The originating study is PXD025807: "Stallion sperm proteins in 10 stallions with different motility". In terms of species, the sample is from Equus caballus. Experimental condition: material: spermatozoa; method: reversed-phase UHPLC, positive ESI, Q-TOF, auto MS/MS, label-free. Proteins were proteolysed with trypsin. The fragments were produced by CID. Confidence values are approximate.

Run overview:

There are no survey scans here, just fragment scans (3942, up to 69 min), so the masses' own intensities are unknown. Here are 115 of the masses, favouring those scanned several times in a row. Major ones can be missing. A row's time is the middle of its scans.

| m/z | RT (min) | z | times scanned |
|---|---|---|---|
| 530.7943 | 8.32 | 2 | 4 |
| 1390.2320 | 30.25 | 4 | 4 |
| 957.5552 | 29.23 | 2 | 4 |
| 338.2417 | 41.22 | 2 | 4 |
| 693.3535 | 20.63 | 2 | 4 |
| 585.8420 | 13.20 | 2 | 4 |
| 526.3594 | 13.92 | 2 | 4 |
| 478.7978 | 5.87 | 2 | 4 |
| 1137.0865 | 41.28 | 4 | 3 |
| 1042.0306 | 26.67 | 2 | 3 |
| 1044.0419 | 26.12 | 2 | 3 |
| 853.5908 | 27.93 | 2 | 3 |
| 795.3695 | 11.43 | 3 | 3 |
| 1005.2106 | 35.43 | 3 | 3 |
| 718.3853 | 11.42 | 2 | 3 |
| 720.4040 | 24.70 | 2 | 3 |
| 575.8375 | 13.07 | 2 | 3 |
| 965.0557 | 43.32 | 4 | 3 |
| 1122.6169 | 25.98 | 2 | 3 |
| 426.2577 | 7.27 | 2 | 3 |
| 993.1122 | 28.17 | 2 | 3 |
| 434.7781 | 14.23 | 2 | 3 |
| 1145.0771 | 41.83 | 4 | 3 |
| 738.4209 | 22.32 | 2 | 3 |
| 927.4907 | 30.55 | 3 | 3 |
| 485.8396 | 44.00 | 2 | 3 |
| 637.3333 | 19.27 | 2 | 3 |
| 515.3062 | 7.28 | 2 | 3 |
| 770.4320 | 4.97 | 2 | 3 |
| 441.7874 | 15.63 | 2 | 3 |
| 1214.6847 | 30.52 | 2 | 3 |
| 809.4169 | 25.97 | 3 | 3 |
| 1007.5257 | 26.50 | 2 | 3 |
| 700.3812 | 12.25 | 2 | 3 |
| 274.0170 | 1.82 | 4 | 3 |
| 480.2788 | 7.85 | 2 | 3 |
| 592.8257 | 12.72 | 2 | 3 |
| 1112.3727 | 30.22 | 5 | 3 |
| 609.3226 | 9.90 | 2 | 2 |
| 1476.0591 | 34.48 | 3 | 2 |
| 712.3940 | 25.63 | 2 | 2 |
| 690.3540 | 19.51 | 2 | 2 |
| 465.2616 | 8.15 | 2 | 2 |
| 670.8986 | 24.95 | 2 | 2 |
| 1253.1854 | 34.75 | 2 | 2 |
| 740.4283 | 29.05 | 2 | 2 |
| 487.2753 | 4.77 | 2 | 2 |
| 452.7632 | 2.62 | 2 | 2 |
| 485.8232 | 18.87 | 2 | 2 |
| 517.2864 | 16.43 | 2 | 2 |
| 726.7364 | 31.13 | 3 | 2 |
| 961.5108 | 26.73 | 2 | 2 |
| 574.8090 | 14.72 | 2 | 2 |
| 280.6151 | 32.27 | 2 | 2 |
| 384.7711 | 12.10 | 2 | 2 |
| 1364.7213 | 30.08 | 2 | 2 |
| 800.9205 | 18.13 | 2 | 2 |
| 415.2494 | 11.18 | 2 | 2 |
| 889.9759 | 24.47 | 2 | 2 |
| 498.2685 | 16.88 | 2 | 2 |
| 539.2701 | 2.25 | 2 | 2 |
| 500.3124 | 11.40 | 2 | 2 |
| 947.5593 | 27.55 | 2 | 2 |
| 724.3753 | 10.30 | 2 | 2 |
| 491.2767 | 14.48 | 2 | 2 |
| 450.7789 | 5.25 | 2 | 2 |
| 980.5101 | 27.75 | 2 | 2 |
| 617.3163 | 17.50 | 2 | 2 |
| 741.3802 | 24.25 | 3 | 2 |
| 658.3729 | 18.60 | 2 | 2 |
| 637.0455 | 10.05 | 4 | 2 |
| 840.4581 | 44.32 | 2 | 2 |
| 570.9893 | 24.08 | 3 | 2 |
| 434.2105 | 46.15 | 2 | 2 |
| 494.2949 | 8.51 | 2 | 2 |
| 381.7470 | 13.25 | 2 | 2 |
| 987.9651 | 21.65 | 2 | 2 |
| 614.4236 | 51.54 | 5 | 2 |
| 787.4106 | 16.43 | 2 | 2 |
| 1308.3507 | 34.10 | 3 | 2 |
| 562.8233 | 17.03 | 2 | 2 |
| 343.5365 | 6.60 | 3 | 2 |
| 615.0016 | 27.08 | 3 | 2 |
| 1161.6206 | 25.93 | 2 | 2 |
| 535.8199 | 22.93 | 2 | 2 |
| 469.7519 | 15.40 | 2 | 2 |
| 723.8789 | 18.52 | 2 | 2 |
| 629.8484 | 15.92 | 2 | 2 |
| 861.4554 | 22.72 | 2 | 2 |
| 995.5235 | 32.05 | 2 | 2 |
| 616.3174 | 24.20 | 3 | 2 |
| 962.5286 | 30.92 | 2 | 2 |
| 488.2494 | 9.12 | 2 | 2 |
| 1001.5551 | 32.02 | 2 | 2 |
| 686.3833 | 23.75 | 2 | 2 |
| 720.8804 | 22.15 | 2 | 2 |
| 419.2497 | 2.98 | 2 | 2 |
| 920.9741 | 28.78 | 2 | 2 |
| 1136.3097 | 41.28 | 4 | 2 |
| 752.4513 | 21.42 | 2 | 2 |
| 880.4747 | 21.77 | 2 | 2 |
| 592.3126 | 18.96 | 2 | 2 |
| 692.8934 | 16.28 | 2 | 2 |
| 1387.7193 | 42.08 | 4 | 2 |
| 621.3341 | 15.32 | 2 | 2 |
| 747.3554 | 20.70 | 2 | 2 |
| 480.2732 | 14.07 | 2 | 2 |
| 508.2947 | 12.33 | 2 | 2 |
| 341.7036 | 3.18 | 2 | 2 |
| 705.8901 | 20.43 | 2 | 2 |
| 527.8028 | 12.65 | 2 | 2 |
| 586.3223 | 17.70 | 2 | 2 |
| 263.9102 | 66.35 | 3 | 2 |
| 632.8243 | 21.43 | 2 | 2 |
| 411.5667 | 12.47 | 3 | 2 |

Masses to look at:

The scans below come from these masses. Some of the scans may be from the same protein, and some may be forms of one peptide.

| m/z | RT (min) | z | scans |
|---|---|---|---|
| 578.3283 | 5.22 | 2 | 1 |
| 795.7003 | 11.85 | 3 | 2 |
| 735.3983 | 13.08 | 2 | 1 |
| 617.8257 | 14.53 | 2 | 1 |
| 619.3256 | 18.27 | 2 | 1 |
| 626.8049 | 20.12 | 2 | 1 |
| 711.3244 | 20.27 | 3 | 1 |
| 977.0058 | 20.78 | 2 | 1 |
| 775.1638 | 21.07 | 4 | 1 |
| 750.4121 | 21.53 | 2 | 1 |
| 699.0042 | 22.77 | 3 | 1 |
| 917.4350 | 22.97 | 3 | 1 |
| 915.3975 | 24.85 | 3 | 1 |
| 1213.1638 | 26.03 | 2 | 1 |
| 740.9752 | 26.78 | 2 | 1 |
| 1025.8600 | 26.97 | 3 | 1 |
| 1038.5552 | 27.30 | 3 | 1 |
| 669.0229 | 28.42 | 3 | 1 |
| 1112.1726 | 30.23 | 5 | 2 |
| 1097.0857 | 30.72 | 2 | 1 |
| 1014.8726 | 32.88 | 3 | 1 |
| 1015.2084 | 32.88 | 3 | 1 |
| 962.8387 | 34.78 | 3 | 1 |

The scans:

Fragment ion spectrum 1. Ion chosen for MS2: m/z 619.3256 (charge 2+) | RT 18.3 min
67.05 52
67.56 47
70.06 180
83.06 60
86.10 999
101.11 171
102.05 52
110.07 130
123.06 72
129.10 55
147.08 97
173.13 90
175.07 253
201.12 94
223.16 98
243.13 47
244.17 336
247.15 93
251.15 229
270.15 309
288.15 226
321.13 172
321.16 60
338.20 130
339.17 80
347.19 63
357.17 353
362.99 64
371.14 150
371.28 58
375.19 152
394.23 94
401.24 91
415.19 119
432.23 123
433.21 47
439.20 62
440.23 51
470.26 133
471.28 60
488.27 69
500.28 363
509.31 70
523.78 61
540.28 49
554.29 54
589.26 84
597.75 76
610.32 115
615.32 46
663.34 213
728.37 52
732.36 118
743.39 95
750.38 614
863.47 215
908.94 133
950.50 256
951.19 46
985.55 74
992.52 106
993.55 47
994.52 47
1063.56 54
Assignments: 500.28 (y4) | 663.34 (y5 +Y) | 750.38 (y6 +S) | 863.47 (y7 +I) | 432.23 (y7 2+) | 950.50 (y8 +S) | 1063.56 (y9 +L) | 175.07 (b2 +SS) | 288.15 (b3 +L) | 375.19 (b4 +S) | 488.27 (b5 +I) | 732.36 (y6-H2O) | 523.78 (y9-NH3 2+) | 270.15 (b3-H2O) | 357.17 (b4-H2O) | 470.26 (b5-H2O) | 147.08 (a2) | 347.19 (a4) | 610.32 (precursor-H2O 2+) | 173.13 (internal SL-CO) | 201.12 (internal SL) | 401.24 (internal SLSI) | 70.06 (immonium P) | 86.10 (immonium L/I) | 102.05 (immonium E)
Call: SSLSISYPVER (prob. 99%)
Source protein: Actin related protein T3 (ACTRT3, A0A3Q2HJJ5)

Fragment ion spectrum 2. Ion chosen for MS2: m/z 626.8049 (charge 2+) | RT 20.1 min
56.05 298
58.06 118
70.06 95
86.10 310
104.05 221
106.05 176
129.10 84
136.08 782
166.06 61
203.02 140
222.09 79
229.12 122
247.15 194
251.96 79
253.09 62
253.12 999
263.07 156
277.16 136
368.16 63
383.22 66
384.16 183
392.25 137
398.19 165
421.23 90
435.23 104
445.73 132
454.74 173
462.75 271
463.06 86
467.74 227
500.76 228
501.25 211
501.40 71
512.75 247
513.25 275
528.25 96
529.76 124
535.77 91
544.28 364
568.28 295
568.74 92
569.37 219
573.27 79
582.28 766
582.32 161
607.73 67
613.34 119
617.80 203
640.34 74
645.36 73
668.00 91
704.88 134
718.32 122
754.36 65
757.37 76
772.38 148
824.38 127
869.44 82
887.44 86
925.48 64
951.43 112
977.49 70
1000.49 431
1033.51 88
Assignments: 253.12 (y2 +YA) | 384.16 (y3 +M) | 887.44 (y7) | 512.75 (y8 2+ +H) | 229.12 (b2 +LD) | 869.44 (b7) | 435.23 (b7 2+) | 1000.49 (b8 +M) | 582.28 (b9 2+ +Y) | 573.27 (b9-H2O 2+) | 617.80 (precursor-H2O 2+) | 528.25 (internal DHKF) | 86.10 (immonium L/I) | 104.05 (immonium M) | 136.08 (immonium Y) | 513.25 (y8 2+ isotope)
Call: LDHKFDLMYA (prob. 95%)
Source protein: Tubulin alpha chain (LOC100072403, A0A3Q2HH45)

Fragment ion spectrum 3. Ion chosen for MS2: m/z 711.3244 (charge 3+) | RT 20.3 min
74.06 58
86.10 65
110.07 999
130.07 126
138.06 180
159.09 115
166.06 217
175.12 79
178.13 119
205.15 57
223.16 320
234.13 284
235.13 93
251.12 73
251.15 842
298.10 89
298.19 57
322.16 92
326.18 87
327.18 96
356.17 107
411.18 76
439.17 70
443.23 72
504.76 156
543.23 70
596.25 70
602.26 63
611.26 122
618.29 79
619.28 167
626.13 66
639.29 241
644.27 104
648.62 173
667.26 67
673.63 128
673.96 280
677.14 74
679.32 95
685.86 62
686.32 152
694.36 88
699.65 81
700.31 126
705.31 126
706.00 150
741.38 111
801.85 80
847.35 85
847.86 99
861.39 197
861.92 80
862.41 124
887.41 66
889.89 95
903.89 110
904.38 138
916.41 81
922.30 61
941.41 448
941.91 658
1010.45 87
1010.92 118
Assignments: 326.18 (y3 +HLG) | 543.23 (y5 +GC[+57.0215]) | 644.27 (y6 +T) | 861.39 (y15 2+) | 941.41 (y16 2+ +C[+57.0215]) | 673.63 (y17 3+ +H) | 251.15 (b2 +LH) | 411.18 (b3 +C[+57.0215]) | 356.17 (b6 2+ +SGR) | 504.76 (b9 2+ +PLS) | 679.32 (b11 2+ +YW) | 903.89 (b15 2+) | 223.16 (a2) | 705.31 (precursor-H2O 3+) | 74.06 (immonium T) | 86.10 (immonium L/I) | 110.07 (immonium H) | 159.09 (immonium W) | 673.96 (y17 3+ isotope) | 941.91 (y16 2+ isotope)
Call: LHC[+57.0215]SGRPLSYWMTGC[+57.0215]HLG (prob. 90%)
Source protein: Lysozyme B (LYZB, A0A077SA08)

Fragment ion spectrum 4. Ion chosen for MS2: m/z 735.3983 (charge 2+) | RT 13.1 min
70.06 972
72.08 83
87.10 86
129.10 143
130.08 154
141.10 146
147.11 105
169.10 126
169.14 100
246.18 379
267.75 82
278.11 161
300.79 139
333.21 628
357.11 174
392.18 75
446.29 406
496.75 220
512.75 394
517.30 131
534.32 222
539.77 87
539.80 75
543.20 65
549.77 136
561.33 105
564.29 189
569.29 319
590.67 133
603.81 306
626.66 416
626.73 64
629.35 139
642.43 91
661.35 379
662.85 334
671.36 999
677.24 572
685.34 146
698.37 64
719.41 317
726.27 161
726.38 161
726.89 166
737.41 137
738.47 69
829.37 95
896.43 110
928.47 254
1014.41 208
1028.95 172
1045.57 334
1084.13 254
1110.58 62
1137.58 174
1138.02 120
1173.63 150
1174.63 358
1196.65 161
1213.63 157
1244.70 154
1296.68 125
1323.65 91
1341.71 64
Assignments: 147.11 (y1 +K) | 246.18 (y2 +V) | 333.21 (y3 +S) | 446.29 (y4 +L) | 1045.57 (y9) | 1173.63 (y10 +Q) | 1244.70 (y11 +A) | 1341.71 (y12 +P) | 671.36 (y12 2+) | 512.75 (b10 2+) | 1137.58 (b11 +L) | 569.29 (b11 2+) | 1323.65 (b13 +SV) | 129.10 (y1-H2O) | 130.08 (y1-NH3) | 662.85 (y12-NH3 2+) | 698.37 (y13-NH3 2+) | 603.81 (b12-H2O 2+) | 726.38 (precursor-H2O 2+) | 726.89 (precursor-NH3 2+) | 70.06 (immonium P) | 72.08 (immonium V)
Call: GAPAQSC[+57.0215]RPVLSVK (prob. 99%)
Source protein: Stabilizer of axonemal microtubules 1 (SAXO1, A0A5F5PLW0)

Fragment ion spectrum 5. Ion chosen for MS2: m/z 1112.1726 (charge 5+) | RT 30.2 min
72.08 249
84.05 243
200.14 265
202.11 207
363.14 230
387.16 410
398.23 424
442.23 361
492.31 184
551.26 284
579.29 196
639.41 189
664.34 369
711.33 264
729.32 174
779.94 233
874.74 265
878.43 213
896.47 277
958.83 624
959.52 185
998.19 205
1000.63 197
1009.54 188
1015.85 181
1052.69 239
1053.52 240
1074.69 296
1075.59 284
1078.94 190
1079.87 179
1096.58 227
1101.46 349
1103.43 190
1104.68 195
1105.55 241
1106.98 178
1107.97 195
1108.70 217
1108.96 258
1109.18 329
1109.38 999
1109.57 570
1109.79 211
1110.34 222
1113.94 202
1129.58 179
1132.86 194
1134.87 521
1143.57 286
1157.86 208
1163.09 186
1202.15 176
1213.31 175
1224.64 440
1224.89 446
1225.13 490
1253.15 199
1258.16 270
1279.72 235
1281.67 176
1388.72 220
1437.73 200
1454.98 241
Assignments: -
Call: none found

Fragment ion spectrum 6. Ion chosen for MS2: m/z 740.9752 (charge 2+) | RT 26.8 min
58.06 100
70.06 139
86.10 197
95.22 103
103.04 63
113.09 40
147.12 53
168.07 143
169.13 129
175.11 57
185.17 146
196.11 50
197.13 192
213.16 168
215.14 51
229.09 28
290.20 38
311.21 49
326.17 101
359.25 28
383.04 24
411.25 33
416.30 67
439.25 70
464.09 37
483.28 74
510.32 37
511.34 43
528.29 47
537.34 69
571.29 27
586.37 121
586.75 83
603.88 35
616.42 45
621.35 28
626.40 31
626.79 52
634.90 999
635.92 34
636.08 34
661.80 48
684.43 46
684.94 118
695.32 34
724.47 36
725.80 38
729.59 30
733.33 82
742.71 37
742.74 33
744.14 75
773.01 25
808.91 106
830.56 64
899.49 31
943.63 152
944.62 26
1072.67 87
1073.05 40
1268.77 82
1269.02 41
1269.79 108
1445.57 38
Assignments: 416.30 (y3 +LKR) | 616.42 (y5 +SL) | 830.56 (y7 +TI) | 943.63 (y8 +I) | 1072.67 (y9 +E) | 586.37 (y10 2+ +V) | 1268.77 (y11 +P) | 634.90 (y11 2+) | 684.43 (y12 2+ +V) | 213.16 (b2 +IV) | 185.17 (a2) | 169.13 (internal VP-CO) | 197.13 (internal VP) | 215.14 (internal IT) | 326.17 (internal PVE) | 70.06 (immonium P) | 86.10 (immonium L/I) | 1269.79 (y11 isotope)
Call: IVPVEITISLLKR (prob. 99%)
Source protein: UMP-CMP kinase (CMPK1, A0A9L0RTE5)

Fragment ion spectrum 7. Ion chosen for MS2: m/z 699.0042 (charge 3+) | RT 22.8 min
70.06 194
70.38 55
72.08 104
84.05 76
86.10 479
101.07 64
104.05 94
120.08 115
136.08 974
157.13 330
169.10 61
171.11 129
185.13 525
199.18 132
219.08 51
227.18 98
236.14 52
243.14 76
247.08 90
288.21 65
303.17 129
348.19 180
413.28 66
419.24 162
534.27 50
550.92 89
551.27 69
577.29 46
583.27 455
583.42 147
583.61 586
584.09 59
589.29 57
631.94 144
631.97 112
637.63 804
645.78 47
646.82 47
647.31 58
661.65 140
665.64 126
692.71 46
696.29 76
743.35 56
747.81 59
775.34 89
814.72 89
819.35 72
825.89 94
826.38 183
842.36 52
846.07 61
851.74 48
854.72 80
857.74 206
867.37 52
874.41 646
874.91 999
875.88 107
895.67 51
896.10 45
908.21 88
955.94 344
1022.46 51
Assignments: 288.21 (y2 +LR) | 419.24 (y3 +M) | 534.27 (y4 +D) | 589.29 (y9 2+) | 825.89 (y13 2+) | 874.41 (y14 2+ +P) | 583.27 (y14 3+) | 955.94 (y15 2+ +Y) | 637.63 (y15 3+) | 185.13 (b2 +AL) | 348.19 (b3 +Y) | 157.13 (a2) | 247.08 (internal DM) | 70.06 (immonium P) | 72.08 (immonium V) | 84.05 (immonium E-H2O) | 86.10 (immonium L/I) | 104.05 (immonium M) | 136.08 (immonium Y) | 583.61 (y14 3+ isotope) | 874.91 (y14 2+ isotope)
Call: ALYPTQEDRDC[+57.0215]VIDMLR (prob. 99%)
Source protein: 5'-nucleotidase, cytosolic IB (NT5C1B, F7AJ59)

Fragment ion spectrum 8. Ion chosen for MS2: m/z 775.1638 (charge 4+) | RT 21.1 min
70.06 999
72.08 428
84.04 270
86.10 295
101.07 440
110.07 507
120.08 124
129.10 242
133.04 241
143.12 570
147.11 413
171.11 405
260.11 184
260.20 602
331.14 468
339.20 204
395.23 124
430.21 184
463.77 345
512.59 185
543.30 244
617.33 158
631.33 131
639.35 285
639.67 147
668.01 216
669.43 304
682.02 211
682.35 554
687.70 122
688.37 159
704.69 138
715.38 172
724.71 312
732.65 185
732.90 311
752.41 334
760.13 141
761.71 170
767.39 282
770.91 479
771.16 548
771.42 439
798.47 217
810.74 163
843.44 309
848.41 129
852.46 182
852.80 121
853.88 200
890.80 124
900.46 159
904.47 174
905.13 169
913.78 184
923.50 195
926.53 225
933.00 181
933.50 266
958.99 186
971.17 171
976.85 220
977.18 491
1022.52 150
Assignments: 147.11 (y1 +K) | 260.20 (y2 +L) | 669.43 (y7) | 798.47 (y8 +E) | 926.53 (y9 +Q) | 463.77 (y9 2+) | 904.47 (y16 2+) | 933.00 (y17 2+ +G) | 668.01 (y18 3+ +H) | 752.41 (y21 3+ +GPV) | 852.46 (y24 3+ +KGD) | 171.11 (b2 +AV) | 331.14 (b3 +C[+57.0215]) | 430.21 (b4 +V) | 543.30 (b5 +L) | 843.44 (b8 +KGD) | 900.46 (b9 +G) | 617.33 (b12 2+ +PVH) | 1022.52 (b19 2+) | 682.02 (b19 3+) | 724.71 (b20 3+ +Q) | 767.39 (b21 3+ +Q) | 848.41 (b24 3+ +EGG) | 913.78 (b26 3+ +PV) | 129.10 (y1-H2O) | 143.12 (a2) | 770.91 (precursor-NH3 4+) | 260.11 (internal VC[+57.0215]) | 70.06 (immonium P) | 72.08 (immonium V) | 84.04 (immonium E-H2O) | 86.10 (immonium L/I) | 101.07 (immonium Q) | 110.07 (immonium H) | 120.08 (immonium F) | 133.04 (immonium C(cam)) | 771.16 (precursor-NH3 4+ isotope) | 933.50 (y17 2+ isotope)
Call: AVC[+57.0215]VLKGDGPVHGVIHFEQQQEGGPVVLK (prob. 99%)
Source protein: Superoxide dismutase [Cu-Zn] (SOD1, P00443)

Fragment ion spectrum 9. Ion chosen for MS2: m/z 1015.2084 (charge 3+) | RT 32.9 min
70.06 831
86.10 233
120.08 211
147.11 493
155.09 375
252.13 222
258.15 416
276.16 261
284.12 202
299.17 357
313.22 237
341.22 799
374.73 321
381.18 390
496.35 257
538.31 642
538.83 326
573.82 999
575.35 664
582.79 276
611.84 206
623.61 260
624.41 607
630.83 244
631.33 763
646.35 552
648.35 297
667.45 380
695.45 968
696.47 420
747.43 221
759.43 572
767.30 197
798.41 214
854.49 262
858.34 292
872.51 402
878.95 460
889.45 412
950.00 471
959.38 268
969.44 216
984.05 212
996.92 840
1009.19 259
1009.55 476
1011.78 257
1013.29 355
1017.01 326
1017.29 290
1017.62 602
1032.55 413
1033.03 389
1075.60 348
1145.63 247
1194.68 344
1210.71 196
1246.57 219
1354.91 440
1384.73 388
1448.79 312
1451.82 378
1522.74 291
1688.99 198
Assignments: 147.11 (y1 +K) | 276.16 (y2 +E) | 646.35 (y5 +VRD) | 759.43 (y6 +L) | 872.51 (y7 +L) | 1032.55 (y8 +C[+57.0215]) | 1145.63 (y9 +L) | 630.83 (y10 2+ +D) | 1522.74 (y12 +FD) | 496.35 (b4) | 624.41 (b5 +Q) | 695.45 (b6 +A) | 1075.60 (b10) | 538.31 (b10 2+) | 611.84 (b11 2+ +F) | 258.15 (y2-H2O) | 854.49 (y7-H2O) | 667.45 (a6) | 1009.19 (precursor-NH3 3+) | 252.13 (internal PPG) | 299.17 (internal LNA) | 70.06 (immonium P) | 86.10 (immonium L/I) | 120.08 (immonium F) | 631.33 (y10 2+ isotope)
Call: RLLIQAPPGEFLNAFDDLC[+57.0215]LLVRDEK picked at isotope +1 (prob. 85%); else anything else (prob. 15%)
Source protein: F-actin-capping protein subunit alpha (LOC111773936, A0A3Q2HB92)

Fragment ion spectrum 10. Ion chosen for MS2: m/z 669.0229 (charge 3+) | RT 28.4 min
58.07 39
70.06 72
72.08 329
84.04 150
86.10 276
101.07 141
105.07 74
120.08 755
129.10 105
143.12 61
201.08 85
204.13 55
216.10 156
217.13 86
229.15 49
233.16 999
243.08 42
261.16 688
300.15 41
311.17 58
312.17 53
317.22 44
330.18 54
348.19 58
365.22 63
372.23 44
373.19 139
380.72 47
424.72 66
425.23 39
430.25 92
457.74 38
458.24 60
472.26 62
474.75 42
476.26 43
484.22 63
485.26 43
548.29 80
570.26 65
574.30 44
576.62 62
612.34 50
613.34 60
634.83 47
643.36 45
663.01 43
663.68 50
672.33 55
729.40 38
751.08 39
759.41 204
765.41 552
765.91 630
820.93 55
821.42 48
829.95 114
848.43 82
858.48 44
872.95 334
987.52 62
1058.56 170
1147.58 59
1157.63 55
Assignments: 204.13 (y2 +GK) | 317.22 (y3 +L) | 612.34 (y6 +TGH) | 759.41 (y7 +F) | 858.48 (y8 +V) | 987.52 (y9 +E) | 1058.56 (y10 +A) | 1157.63 (y11 +V) | 643.36 (y12 2+ +Q) | 765.41 (y14 2+ +PF) | 872.95 (y16 2+ +SQ) | 261.16 (b2 +FL) | 348.19 (b3 +S) | 476.26 (b4 +Q) | 848.43 (b7 +PFQ) | 1147.58 (b10 +VAE) | 129.10 (y1-H2O) | 485.26 (y9-H2O 2+) | 634.83 (y12-NH3 2+) | 820.93 (y15-NH3 2+) | 330.18 (b3-H2O) | 458.24 (b4-H2O) | 233.16 (a2) | 663.01 (precursor-H2O 3+) | 201.08 (internal AE) | 216.10 (internal SQ) | 300.15 (internal VAE) | 373.19 (internal QPF) | 472.26 (internal PFQV) | 672.33 (internal PFQVAE) | 70.06 (immonium P) | 72.08 (immonium V) | 84.04 (immonium E-H2O) | 86.10 (immonium L/I) | 101.07 (immonium Q) | 120.08 (immonium F) | 765.91 (y14 2+ isotope)
Call: FLSQPFQVAEVFTGHLGK (prob. 99%)
Source protein: H(+)-transporting two-sector ATPase (ATP5F1B, A0A9L0TKA3)

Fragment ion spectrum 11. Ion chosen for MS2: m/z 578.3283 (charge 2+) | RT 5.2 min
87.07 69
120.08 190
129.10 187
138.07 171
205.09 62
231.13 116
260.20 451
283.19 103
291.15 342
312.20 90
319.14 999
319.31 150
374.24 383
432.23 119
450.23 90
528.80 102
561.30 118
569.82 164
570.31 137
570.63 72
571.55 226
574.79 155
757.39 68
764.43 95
Assignments: -
Call: no reliable match

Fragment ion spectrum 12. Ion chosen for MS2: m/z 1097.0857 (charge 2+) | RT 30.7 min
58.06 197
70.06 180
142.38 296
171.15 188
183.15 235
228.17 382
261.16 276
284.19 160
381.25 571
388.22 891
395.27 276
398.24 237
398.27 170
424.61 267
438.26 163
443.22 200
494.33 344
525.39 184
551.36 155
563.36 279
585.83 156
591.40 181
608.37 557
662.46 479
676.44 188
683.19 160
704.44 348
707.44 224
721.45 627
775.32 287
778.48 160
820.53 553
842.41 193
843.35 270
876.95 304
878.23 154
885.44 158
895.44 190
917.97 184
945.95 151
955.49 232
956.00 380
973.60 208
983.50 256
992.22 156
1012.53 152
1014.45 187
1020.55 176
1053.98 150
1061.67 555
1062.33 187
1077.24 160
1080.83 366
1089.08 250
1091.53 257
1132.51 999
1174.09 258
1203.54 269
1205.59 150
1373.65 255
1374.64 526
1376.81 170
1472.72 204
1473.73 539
Assignments: 388.22 (y4) | 1132.51 (y10) | 1203.54 (y11 +A) | 1373.65 (y13 +GL) | 1472.72 (y14 +V) | 955.49 (y18 2+) | 284.19 (b3 +LGL) | 381.25 (b4 +P) | 494.33 (b5 +I) | 608.37 (b6 +N) | 721.45 (b7 +I) | 820.53 (b8 +V) | 1061.67 (b11 +GLA) | 704.44 (b7-NH3) | 973.60 (b10-NH3) | 70.06 (immonium P) | 956.00 (y18 2+ isotope)
Call: LGLPINIVGLAPLC[+57.0215]ENMPSGK (prob. 90%)
Source protein: Cytosol aminopeptidase (LAP3, A0A3Q2HRL1)

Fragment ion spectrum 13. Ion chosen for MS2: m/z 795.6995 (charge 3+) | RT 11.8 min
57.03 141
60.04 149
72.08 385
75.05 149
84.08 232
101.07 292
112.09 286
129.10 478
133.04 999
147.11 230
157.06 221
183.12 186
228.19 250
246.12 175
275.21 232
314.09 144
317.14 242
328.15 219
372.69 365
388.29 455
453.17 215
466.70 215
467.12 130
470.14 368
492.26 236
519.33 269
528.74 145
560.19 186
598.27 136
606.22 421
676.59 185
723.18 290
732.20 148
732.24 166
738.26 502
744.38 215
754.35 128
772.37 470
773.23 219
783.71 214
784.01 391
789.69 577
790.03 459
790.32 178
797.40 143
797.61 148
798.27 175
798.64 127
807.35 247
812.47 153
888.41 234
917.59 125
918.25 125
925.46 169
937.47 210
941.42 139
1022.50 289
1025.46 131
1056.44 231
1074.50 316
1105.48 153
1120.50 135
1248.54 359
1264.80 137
Assignments: 147.11 (y1 +K) | 275.21 (y2 +K) | 388.29 (y3 +L) | 519.33 (y4 +M) | 1022.50 (y8) | 807.35 (y13 2+) | 772.37 (b7) | 1120.50 (b10 +C[+57.0215]ST) | 1248.54 (b11 +Q) | 129.10 (y1-H2O) | 941.42 (y16-NH3 2+) | 598.27 (b5-H2O) | 328.15 (b6-H2O 2+) | 754.35 (b7-H2O) | 133.04 (a1) | 744.38 (a7) | 789.69 (precursor-H2O 3+) | 790.03 (precursor-NH3 3+) | 60.04 (immonium S) | 72.08 (immonium V) | 84.08 (immonium K-NH3) | 101.07 (immonium Q) | 112.09 (immonium R-NH3)
Call: C[+57.0215]LRGEGVC[+57.0215]STQN[+0.9840]SQQC[+57.0215]MLKK (prob. 50%); else C[+57.0215]LRGEGVC[+57.0215]STQNSQQC[+57.0215]MLKK picked at isotope +1 (prob. 20%); else C[+57.0215]LRGEGVC[+57.0215]STQ[+0.9840]NSQQC[+57.0215]MLKK (prob. 10%); else anything else (prob. 20%)
Source protein: Acrosomal vesicle protein 1 (ACRV1, A0A3Q2I040), if the peptide is right

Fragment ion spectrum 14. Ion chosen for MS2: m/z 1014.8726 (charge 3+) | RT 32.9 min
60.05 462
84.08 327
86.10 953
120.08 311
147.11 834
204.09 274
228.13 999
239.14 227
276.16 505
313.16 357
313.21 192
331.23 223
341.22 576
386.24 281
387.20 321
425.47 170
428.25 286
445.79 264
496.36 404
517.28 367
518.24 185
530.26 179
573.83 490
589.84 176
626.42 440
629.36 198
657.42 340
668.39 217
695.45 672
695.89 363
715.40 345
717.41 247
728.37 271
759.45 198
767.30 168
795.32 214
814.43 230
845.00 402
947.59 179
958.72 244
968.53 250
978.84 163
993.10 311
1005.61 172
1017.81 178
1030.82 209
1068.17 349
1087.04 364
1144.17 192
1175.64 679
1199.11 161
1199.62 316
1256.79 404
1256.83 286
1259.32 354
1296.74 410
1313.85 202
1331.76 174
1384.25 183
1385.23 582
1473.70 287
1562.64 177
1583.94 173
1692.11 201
Assignments: 147.11 (y1 +K) | 276.16 (y2 +E) | 759.45 (y6) | 496.36 (b4) | 695.45 (b6 +QA) | 668.39 (b12 2+) | 1384.25 (b24 2+) | 530.26 (y4-NH3) | 428.25 (y7-NH3 2+) | 387.20 (internal LC[+57.0215]L) | 84.08 (immonium K-NH3) | 86.10 (immonium L/I) | 120.08 (immonium F)
Call: RLLIQAPPGEFLNAFDDLC[+57.0215]LLVRDEK (prob. 60%); else anything else (prob. 40%)
Source protein: F-actin-capping protein subunit alpha (LOC111773936, A0A3Q2HB92), if the peptide is right

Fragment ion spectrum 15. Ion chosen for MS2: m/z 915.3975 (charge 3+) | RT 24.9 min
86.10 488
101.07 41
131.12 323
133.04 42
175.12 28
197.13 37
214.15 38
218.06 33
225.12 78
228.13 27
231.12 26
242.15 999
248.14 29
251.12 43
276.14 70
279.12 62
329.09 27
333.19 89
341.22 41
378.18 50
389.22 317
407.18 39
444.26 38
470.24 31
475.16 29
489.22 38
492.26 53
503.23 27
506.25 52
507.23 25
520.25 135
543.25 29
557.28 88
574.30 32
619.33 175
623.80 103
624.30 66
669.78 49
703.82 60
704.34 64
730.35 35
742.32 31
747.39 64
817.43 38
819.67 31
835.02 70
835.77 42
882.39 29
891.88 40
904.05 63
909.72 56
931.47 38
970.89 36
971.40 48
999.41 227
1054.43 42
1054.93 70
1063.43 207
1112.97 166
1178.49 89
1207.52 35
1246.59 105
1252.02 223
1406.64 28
Assignments: 175.12 (y1 +R) | 333.19 (y3 +GT) | 470.24 (y4 +H) | 557.28 (y5 +S) | 704.34 (y6 +F) | 817.43 (y7 +L) | 931.47 (y8 +N) | 1246.59 (y11 +PSM) | 623.80 (y11 2+) | 1406.64 (y12 +C[+57.0215]) | 703.82 (y12 2+) | 970.89 (y16 2+) | 999.41 (y17 2+ +G) | 1063.43 (y18 2+ +Q) | 1112.97 (y19 2+ +V) | 1178.49 (y20 2+ +M) | 1252.02 (y21 2+ +F) | 835.02 (y21 3+) | 242.15 (b2 +LQ) | 389.22 (b3 +F) | 520.25 (b4 +M) | 619.33 (b5 +V) | 747.39 (b6 +Q) | 1207.52 (b10) | 1054.43 (y18-H2O 2+) | 1054.93 (y18-NH3 2+) | 225.12 (b2-NH3) | 503.23 (b4-NH3) | 730.35 (b6-NH3) | 214.15 (a2) | 492.26 (a4) | 909.72 (precursor-NH3 3+) | 218.06 (internal GC[+57.0215]) | 228.13 (internal VQ) | 231.12 (internal MV) | 248.14 (internal QF-CO) | 251.12 (internal FM-CO) | 276.14 (internal QF) | 279.12 (internal FM) | 378.18 (internal FMV) | 407.18 (internal QFM) | 475.16 (internal QGC[+57.0215]E) | 543.25 (internal PSMNL) | 86.10 (immonium L/I) | 101.07 (immonium Q) | 133.04 (immonium C(cam))
Call: LQFMVQGC[+57.0215]ENMC[+57.0215]PSMNLFSHGTR (prob. 99%)
Source protein: Acrosomal vesicle protein 1 (ACRV1, A0A3Q2I040)

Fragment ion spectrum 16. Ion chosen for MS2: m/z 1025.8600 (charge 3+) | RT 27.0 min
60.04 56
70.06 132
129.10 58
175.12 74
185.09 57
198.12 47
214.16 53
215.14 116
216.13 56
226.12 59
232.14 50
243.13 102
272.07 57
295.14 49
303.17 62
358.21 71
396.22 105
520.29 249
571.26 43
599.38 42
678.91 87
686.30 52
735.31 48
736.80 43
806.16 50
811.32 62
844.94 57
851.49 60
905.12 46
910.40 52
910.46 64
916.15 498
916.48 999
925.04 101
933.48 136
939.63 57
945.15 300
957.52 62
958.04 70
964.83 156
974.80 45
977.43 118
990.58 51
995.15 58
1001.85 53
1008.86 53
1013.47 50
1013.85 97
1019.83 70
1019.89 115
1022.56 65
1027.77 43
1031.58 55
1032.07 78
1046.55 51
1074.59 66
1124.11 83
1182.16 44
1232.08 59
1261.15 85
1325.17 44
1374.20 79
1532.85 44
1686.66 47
Assignments: 175.12 (y1 +R) | 678.91 (y15 2+) | 957.52 (y20 2+) | 1074.59 (y22 2+ +SF) | 1124.11 (y23 2+ +V) | 1261.15 (y25 2+ +C[+57.0215]N) | 1325.17 (y26 2+ +Q) | 916.15 (y27 3+ +P) | 945.15 (y28 3+ +S) | 243.13 (b2 +EL) | 1022.56 (y21-NH3 2+) | 910.40 (b8-H2O) | 215.14 (a2) | 60.04 (immonium S) | 70.06 (immonium P) | 916.48 (y27 3+ isotope)
Call: ELSPQC[+57.0215]NVSFLLSEDGSGKGAALITAVGVR (prob. 90%)
Source protein: hexokinase (HK1, A0A5F5PLX4)

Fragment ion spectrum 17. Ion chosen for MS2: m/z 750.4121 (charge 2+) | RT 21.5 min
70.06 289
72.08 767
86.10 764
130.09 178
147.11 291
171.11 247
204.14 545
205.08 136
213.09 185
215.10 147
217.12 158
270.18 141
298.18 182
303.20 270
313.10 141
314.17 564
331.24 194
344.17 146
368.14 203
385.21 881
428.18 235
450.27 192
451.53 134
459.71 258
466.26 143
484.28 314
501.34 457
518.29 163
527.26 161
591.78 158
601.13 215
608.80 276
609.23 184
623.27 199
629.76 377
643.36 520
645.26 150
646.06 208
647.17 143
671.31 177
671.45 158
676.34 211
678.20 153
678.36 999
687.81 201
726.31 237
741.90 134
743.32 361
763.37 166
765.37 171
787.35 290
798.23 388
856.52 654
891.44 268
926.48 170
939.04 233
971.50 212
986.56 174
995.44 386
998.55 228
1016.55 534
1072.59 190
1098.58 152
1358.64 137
Assignments: 147.11 (y1 +K) | 331.24 (y3 +AI) | 501.34 (y5 +AV) | 671.45 (y7 +GI) | 1016.55 (y10 +NC[+57.0215]A) | 643.36 (y13 2+ +VAV) | 215.10 (b2 +VD) | 314.17 (b3 +V) | 385.21 (b4 +A) | 484.28 (b5 +V) | 130.09 (y1-NH3) | 1098.58 (y11-NH3) | 466.26 (b5-H2O) | 741.90 (precursor-NH3 2+) | 72.08 (immonium V) | 86.10 (immonium L/I)
Call: VDVAVNC[+57.0215]AGIAVAIK (prob. 98%)
Source protein: Structural maintenance of chromosomes protein (SMC1A, A0A5F5PWV0)

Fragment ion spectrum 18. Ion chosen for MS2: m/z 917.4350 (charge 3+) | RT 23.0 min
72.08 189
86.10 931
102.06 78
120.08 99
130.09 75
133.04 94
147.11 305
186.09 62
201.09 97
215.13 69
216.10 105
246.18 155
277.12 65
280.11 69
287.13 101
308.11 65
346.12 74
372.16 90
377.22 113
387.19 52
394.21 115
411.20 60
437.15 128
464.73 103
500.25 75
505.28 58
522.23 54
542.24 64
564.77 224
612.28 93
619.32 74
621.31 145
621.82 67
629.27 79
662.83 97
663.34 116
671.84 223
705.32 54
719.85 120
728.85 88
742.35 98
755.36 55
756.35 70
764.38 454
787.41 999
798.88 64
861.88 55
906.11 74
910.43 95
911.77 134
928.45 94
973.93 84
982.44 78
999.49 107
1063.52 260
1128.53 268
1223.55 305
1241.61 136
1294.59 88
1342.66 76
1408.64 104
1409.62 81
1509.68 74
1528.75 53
Assignments: 147.11 (y1 +K) | 246.18 (y2 +V) | 377.22 (y3 +M) | 505.28 (y4 +Q) | 619.32 (y5 +N) | 787.41 (y7 +PA) | 394.21 (y7 2+) | 1063.52 (y9 +FE) | 1223.55 (y10 +C[+57.0215]) | 612.28 (y10 2+) | 1294.59 (y11 +A) | 1408.64 (y12 +N) | 1509.68 (y13 +T) | 755.36 (y13 2+) | 372.16 (b3 +AYH) | 629.27 (b5 +EQ) | 742.35 (b6 +L) | 928.45 (b8 +SV) | 464.73 (b8 2+) | 999.49 (b9 +A) | 500.25 (b9 2+) | 1128.53 (b10 +E) | 564.77 (b10 2+) | 1241.61 (b11 +I) | 621.31 (b11 2+) | 1342.66 (b12 +T) | 671.84 (b12 2+) | 728.85 (b13 2+ +N) | 764.38 (b14 2+ +A) | 982.44 (b17 2+ +C[+57.0215]FE) | 130.09 (y1-NH3) | 910.43 (b8-H2O) | 662.83 (b12-H2O 2+) | 719.85 (b13-H2O 2+) | 973.93 (b17-NH3 2+) | 911.77 (precursor-NH3 3+) | 201.09 (internal AE) | 216.10 (internal TN) | 277.12 (internal FE) | 280.11 (internal C[+57.0215]F-CO) | 287.13 (internal TNA) | 308.11 (internal C[+57.0215]F) | 346.12 (internal NAC[+57.0215]) | 387.19 (internal SVAE) | 411.20 (internal PANQ) | 437.15 (internal C[+57.0215]FE) | 542.24 (internal PANQM) | 72.08 (immonium V) | 86.10 (immonium L/I) | 102.06 (immonium E) | 120.08 (immonium F) | 133.04 (immonium C(cam))
Call: AYHEQLSVAEITNAC[+57.0215]FEPANQMVK (prob. 99%)
Source protein: Tubulin alpha chain (LOC100072403, A0A3Q2HH45)

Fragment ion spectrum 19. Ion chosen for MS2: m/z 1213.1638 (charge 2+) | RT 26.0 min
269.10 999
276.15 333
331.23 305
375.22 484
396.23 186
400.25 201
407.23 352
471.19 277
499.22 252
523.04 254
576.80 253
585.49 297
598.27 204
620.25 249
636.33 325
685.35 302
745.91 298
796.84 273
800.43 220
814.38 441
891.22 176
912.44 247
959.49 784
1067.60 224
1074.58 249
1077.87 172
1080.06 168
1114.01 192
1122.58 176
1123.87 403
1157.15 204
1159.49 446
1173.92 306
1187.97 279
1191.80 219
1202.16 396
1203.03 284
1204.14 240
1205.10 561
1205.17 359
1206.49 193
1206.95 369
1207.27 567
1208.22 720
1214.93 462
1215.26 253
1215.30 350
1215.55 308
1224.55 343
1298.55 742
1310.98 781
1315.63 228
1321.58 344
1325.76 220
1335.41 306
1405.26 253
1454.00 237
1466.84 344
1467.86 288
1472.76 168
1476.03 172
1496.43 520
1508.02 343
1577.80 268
Assignments: 375.22 (y3 +VEK) | 636.33 (y5 +NF) | 959.49 (y8 +PPE) | 1466.84 (b14) | 1204.14 (precursor-H2O 2+)
Call: NASVFINRPALGILPPENFVEK (prob. 60%); else anything else (prob. 40%)
Source protein: 4-aminobutyrate aminotransferase, mitochondrial (ABAT, A0A5F5PIM6), if the peptide is right

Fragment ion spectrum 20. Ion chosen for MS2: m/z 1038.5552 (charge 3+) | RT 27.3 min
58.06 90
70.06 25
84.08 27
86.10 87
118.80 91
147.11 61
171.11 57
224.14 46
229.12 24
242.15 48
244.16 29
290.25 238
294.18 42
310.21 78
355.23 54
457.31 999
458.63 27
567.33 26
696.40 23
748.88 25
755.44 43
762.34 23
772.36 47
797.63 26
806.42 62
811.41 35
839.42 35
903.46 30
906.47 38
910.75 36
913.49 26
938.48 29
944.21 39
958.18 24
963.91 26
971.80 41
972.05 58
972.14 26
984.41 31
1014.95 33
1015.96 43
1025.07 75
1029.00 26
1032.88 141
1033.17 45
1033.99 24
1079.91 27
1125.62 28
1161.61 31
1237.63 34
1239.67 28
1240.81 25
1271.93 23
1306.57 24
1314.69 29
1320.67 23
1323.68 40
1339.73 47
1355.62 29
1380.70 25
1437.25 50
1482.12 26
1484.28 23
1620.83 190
Assignments: 147.11 (y1 +K) | 1237.63 (y21 2+) | 1323.68 (y23 2+ +TA) | 958.18 (y25 3+ +LL) | 242.15 (b2 +QL) | 355.23 (b3 +L) | 755.44 (b7) | 1125.62 (b10 +DRV) | 1239.67 (b11 +N) | 748.88 (b13 2+ +PC[+57.0215]) | 1025.07 (b19 2+) | 1484.28 (b26 2+) | 1161.61 (y9-NH3) | 1314.69 (y23-H2O 2+) | 224.14 (b2-H2O) | 903.46 (b17-NH3 2+) | 1032.88 (precursor-NH3 3+) | 70.06 (immonium P) | 84.08 (immonium K-NH3) | 86.10 (immonium L/I)
Call: QLLLTADDRVNPC[+57.0215]IGGVILFHETLYQK (prob. 90%)
Source protein: Fructose-bisphosphate aldolase (ALDOA, A0A3Q2L254)

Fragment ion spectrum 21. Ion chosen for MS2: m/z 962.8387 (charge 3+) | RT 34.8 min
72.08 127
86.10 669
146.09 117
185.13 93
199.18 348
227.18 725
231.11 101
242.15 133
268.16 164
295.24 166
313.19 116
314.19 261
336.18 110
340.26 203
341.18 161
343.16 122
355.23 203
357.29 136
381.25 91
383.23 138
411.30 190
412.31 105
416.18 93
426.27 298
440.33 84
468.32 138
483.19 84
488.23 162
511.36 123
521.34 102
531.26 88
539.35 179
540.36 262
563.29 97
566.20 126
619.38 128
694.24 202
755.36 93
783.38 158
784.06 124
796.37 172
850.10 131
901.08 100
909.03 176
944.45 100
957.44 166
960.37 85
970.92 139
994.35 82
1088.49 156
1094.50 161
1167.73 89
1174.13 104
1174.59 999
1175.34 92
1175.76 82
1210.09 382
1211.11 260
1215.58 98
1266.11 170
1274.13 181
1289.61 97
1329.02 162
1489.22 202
Assignments: 1174.59 (y20 2+) | 1210.09 (y21 2+ +A) | 1274.13 (y22 2+ +Q) | 227.18 (b2 +LL) | 340.26 (b3 +I) | 468.32 (b4 +Q) | 539.35 (b5 +A) | 521.34 (b5-H2O) | 619.38 (b6-NH3) | 199.18 (a2) | 511.36 (a5) | 355.23 (internal LIQ) | 72.08 (immonium V) | 86.10 (immonium L/I)
Call: LLIQAPPGEFLNAFDDLC[+57.0215]LLVRDEK (prob. 60%); else anything else (prob. 40%)
Source protein: F-actin-capping protein subunit alpha (LOC111773936, A0A3Q2HB92), if the peptide is right

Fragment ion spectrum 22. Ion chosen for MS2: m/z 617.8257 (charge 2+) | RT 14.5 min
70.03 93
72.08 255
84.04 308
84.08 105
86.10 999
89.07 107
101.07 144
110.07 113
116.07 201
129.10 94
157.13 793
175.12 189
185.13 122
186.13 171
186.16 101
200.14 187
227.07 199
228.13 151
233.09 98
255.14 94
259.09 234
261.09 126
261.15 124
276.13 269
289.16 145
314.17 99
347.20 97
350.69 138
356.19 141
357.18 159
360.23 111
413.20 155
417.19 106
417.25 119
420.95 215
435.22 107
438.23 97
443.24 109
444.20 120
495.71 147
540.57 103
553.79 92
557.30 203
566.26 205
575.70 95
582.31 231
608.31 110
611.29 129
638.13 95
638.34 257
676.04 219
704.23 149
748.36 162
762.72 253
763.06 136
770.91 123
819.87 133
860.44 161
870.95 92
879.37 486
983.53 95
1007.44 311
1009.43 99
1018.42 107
Assignments: 175.12 (y1 +R) | 860.44 (y7) | 553.79 (y9 2+ +FV) | 582.31 (y10 2+ +G) | 276.13 (b3 +AGF) | 101.07 (a2) | 360.23 (internal FVI) | 417.25 (internal GFVI) | 72.08 (immonium V) | 84.04 (immonium E-H2O) | 84.08 (immonium K-NH3) | 86.10 (immonium L/I)
Call: AGFVIEAEDKR (prob. 98%)
Source protein: Thioredoxin domain-containing protein 3 (NME8, F7A1E6)

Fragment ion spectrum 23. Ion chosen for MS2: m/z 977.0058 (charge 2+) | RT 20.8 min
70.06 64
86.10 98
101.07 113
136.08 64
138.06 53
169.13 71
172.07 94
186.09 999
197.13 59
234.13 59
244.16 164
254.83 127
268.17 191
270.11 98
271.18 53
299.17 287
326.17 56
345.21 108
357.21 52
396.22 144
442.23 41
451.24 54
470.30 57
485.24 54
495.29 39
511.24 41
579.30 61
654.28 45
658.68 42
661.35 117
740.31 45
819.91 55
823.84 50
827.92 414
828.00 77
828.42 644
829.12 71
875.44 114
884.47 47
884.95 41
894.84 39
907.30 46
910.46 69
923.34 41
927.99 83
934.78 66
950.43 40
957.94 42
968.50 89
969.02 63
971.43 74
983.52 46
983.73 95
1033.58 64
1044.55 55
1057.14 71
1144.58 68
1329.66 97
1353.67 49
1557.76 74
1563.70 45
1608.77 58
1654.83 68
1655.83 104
Assignments: 244.16 (y2 +PK) | 345.21 (y3 +T) | 579.30 (y5 +SF) | 1144.58 (y10) | 1329.66 (y12 +GQ) | 1557.76 (y14 +VE) | 1654.83 (y15 +P) | 827.92 (y15 2+) | 884.47 (y16 2+ +I) | 186.09 (b2 +AN) | 299.17 (b3 +I) | 396.22 (b4 +P) | 495.29 (b5 +V) | 910.46 (b9) | 1608.77 (b15) | 661.35 (y6-NH3) | 875.44 (y16-H2O 2+) | 271.18 (a3) | 968.50 (precursor-NH3 2+) | 169.13 (internal PV-CO) | 197.13 (internal PV) | 326.17 (internal PVE) | 70.06 (immonium P) | 86.10 (immonium L/I) | 101.07 (immonium Q) | 136.08 (immonium Y) | 828.42 (y15 2+ isotope) | 1655.83 (y15 isotope)
Call: ANIPVEGQTTYTVSFTPK (prob. 99%)
Source protein: Stabilizer of axonemal microtubules 1 (SAXO1, A0A5F5PLW0)

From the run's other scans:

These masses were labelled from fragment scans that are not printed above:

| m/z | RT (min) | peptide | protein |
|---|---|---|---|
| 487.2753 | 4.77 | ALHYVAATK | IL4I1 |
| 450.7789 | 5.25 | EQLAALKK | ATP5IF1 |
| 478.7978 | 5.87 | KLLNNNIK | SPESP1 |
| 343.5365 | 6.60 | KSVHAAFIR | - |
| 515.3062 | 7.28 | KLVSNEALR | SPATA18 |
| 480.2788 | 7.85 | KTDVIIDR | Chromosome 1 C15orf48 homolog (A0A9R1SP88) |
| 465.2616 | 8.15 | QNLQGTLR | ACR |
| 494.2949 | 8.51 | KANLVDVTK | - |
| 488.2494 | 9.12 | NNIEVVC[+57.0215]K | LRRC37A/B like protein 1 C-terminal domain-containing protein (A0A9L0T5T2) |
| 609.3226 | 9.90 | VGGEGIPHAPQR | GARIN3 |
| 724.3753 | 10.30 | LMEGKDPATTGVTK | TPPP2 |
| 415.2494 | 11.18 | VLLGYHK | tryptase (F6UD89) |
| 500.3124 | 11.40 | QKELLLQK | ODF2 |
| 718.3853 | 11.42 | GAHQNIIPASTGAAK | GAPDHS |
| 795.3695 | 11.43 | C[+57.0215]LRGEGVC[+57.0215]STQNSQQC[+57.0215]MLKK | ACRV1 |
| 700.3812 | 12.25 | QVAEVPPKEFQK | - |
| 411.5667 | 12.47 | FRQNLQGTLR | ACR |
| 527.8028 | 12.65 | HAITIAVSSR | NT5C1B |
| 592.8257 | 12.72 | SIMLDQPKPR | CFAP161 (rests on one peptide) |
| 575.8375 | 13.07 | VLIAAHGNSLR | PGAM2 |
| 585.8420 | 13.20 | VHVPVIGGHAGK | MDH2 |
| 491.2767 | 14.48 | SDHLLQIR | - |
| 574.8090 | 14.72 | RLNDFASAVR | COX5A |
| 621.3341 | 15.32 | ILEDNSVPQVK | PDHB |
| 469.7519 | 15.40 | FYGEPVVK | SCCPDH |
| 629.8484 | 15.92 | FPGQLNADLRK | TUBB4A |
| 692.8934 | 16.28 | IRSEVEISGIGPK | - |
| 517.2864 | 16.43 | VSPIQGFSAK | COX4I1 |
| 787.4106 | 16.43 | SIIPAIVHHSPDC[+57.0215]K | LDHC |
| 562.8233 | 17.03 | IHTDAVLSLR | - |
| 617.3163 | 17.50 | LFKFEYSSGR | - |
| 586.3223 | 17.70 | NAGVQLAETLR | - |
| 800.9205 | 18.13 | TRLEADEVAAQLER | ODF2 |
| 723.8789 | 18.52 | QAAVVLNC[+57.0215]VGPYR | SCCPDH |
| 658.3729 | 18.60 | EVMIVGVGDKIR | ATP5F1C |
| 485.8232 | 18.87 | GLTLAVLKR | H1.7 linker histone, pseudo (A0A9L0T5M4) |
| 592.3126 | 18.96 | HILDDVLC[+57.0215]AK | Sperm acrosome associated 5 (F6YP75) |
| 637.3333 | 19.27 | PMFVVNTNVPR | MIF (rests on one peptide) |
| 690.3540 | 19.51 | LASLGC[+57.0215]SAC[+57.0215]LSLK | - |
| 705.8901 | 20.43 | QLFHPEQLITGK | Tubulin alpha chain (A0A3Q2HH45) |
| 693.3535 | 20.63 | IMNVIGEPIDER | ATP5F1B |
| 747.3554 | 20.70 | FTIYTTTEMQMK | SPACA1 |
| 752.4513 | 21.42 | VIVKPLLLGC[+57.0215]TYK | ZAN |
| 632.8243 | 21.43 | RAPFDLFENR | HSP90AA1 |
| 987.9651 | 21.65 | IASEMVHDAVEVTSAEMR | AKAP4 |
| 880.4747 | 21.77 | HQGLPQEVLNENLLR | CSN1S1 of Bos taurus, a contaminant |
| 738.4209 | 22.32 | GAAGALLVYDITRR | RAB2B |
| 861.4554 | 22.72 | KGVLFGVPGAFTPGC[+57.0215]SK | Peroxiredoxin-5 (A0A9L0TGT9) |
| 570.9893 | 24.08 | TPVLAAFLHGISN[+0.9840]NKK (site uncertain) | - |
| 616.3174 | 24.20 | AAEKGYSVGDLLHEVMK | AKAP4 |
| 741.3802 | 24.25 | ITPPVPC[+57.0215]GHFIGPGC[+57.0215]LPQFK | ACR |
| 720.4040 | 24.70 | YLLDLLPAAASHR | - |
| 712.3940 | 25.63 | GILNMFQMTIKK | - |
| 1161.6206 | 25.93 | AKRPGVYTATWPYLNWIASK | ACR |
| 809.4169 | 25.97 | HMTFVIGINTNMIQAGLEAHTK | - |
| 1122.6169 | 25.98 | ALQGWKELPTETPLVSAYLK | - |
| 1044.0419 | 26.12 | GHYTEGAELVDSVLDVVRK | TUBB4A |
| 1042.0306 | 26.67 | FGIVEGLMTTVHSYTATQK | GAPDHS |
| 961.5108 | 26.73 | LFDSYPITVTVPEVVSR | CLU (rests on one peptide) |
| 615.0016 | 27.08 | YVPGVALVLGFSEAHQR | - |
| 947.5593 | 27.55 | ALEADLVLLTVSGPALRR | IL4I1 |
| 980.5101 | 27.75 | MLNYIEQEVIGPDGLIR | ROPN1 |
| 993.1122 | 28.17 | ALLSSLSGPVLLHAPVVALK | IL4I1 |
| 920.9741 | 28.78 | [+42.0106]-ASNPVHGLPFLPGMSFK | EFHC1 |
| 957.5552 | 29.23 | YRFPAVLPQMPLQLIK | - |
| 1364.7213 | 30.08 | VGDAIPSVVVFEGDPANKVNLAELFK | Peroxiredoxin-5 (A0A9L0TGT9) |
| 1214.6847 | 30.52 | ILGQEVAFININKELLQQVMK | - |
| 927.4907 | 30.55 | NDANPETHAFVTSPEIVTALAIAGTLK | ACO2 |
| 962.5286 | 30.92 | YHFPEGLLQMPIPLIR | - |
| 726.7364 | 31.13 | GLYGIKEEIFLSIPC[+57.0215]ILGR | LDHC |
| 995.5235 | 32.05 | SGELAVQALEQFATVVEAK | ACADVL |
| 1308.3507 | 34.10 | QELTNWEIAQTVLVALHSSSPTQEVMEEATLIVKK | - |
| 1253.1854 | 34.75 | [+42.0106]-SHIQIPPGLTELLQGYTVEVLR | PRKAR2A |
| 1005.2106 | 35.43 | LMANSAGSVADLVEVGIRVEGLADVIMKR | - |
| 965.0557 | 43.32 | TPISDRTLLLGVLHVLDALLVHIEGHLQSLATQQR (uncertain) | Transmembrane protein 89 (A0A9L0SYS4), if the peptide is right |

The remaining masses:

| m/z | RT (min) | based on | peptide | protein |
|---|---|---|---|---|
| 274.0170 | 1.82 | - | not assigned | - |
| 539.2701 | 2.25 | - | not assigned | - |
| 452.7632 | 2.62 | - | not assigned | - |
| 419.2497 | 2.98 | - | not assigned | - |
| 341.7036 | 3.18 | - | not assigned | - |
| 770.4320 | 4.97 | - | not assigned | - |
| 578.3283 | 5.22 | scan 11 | not assigned | - |
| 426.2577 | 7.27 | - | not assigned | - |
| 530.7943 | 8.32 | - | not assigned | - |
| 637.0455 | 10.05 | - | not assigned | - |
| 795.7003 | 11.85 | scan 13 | C[+57.0215]LRGEGVC[+57.0215]STQN[+0.9840]SQQC[+57.0215]MLKK (uncertain) | ACRV1, if the peptide is right |
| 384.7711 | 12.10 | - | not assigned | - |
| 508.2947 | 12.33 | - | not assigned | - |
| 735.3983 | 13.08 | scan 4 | GAPAQSC[+57.0215]RPVLSVK | SAXO1 |
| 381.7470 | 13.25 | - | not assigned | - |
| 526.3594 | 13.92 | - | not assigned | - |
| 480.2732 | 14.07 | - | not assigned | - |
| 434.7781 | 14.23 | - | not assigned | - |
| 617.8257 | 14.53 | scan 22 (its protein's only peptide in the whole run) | AGFVIEAEDKR | NME8 (rests on one peptide) |
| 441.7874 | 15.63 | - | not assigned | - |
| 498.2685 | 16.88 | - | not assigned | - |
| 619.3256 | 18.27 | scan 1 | SSLSISYPVER | ACTRT3 |
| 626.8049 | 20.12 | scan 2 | LDHKFDLMYA | Tubulin alpha chain (A0A3Q2HH45) |
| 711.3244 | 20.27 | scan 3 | LHC[+57.0215]SGRPLSYWMTGC[+57.0215]HLG | LYZB |
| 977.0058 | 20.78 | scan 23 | ANIPVEGQTTYTVSFTPK | SAXO1 |
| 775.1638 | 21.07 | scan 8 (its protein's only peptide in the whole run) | AVC[+57.0215]VLKGDGPVHGVIHFEQQQEGGPVVLK | SOD1 (rests on one peptide) |
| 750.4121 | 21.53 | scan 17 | VDVAVNC[+57.0215]AGIAVAIK | SMC1A |
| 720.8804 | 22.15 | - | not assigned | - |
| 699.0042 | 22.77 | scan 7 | ALYPTQEDRDC[+57.0215]VIDMLR | NT5C1B |
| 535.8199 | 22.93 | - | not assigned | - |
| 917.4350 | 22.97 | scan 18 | AYHEQLSVAEITNAC[+57.0215]FEPANQMVK | Tubulin alpha chain (A0A3Q2HH45) |
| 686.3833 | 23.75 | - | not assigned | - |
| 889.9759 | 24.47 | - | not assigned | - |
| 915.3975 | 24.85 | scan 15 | LQFMVQGC[+57.0215]ENMC[+57.0215]PSMNLFSHGTR | ACRV1 |
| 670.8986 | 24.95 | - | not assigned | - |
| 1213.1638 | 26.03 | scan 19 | NASVFINRPALGILPPENFVEK (uncertain) | ABAT, if the peptide is right |
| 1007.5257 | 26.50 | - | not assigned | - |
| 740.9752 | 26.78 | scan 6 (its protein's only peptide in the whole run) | IVPVEITISLLKR | CMPK1 (rests on one peptide) |
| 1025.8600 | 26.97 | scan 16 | ELSPQC[+57.0215]NVSFLLSEDGSGKGAALITAVGVR | HK1 |
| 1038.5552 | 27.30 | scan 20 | QLLLTADDRVNPC[+57.0215]IGGVILFHETLYQK | ALDOA |
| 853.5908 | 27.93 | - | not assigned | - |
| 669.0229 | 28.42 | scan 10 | FLSQPFQVAEVFTGHLGK | ATP5F1B |
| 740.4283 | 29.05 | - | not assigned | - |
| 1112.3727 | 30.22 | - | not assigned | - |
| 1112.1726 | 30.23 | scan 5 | not assigned | - |
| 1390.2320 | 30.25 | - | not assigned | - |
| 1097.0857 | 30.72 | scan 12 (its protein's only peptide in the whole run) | LGLPINIVGLAPLC[+57.0215]ENMPSGK | LAP3 (rests on one peptide) |
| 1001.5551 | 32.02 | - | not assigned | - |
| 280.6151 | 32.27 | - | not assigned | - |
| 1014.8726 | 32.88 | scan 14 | RLLIQAPPGEFLNAFDDLC[+57.0215]LLVRDEK (uncertain) | F-actin-capping protein subunit alpha (A0A3Q2HB92), if the peptide is right |
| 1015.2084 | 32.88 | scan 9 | RLLIQAPPGEFLNAFDDLC[+57.0215]LLVRDEK picked at isotope +1 | F-actin-capping protein subunit alpha (A0A3Q2HB92) |
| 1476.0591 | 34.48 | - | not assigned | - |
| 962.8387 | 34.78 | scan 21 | LLIQAPPGEFLNAFDDLC[+57.0215]LLVRDEK (uncertain) | F-actin-capping protein subunit alpha (A0A3Q2HB92), if the peptide is right |
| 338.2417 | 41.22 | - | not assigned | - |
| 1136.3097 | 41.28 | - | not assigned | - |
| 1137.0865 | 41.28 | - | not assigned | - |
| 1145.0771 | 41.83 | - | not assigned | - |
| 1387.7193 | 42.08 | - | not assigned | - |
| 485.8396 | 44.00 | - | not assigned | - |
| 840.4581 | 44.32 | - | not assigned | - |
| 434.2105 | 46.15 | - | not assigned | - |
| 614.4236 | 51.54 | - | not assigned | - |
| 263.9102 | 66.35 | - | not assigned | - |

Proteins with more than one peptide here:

- Scans 2 and 18: 2 peptides of Tubulin alpha chain (LOC100072403, A0A3Q2HH45). These scans cover residues 366-389 and 476-485 of its 535 residues.
- Scans 4 and 23: 2 peptides of Stabilizer of axonemal microtubules 1 (SAXO1, A0A5F5PLW0). These scans cover residues 319-332 and 401-418 of its 477 residues.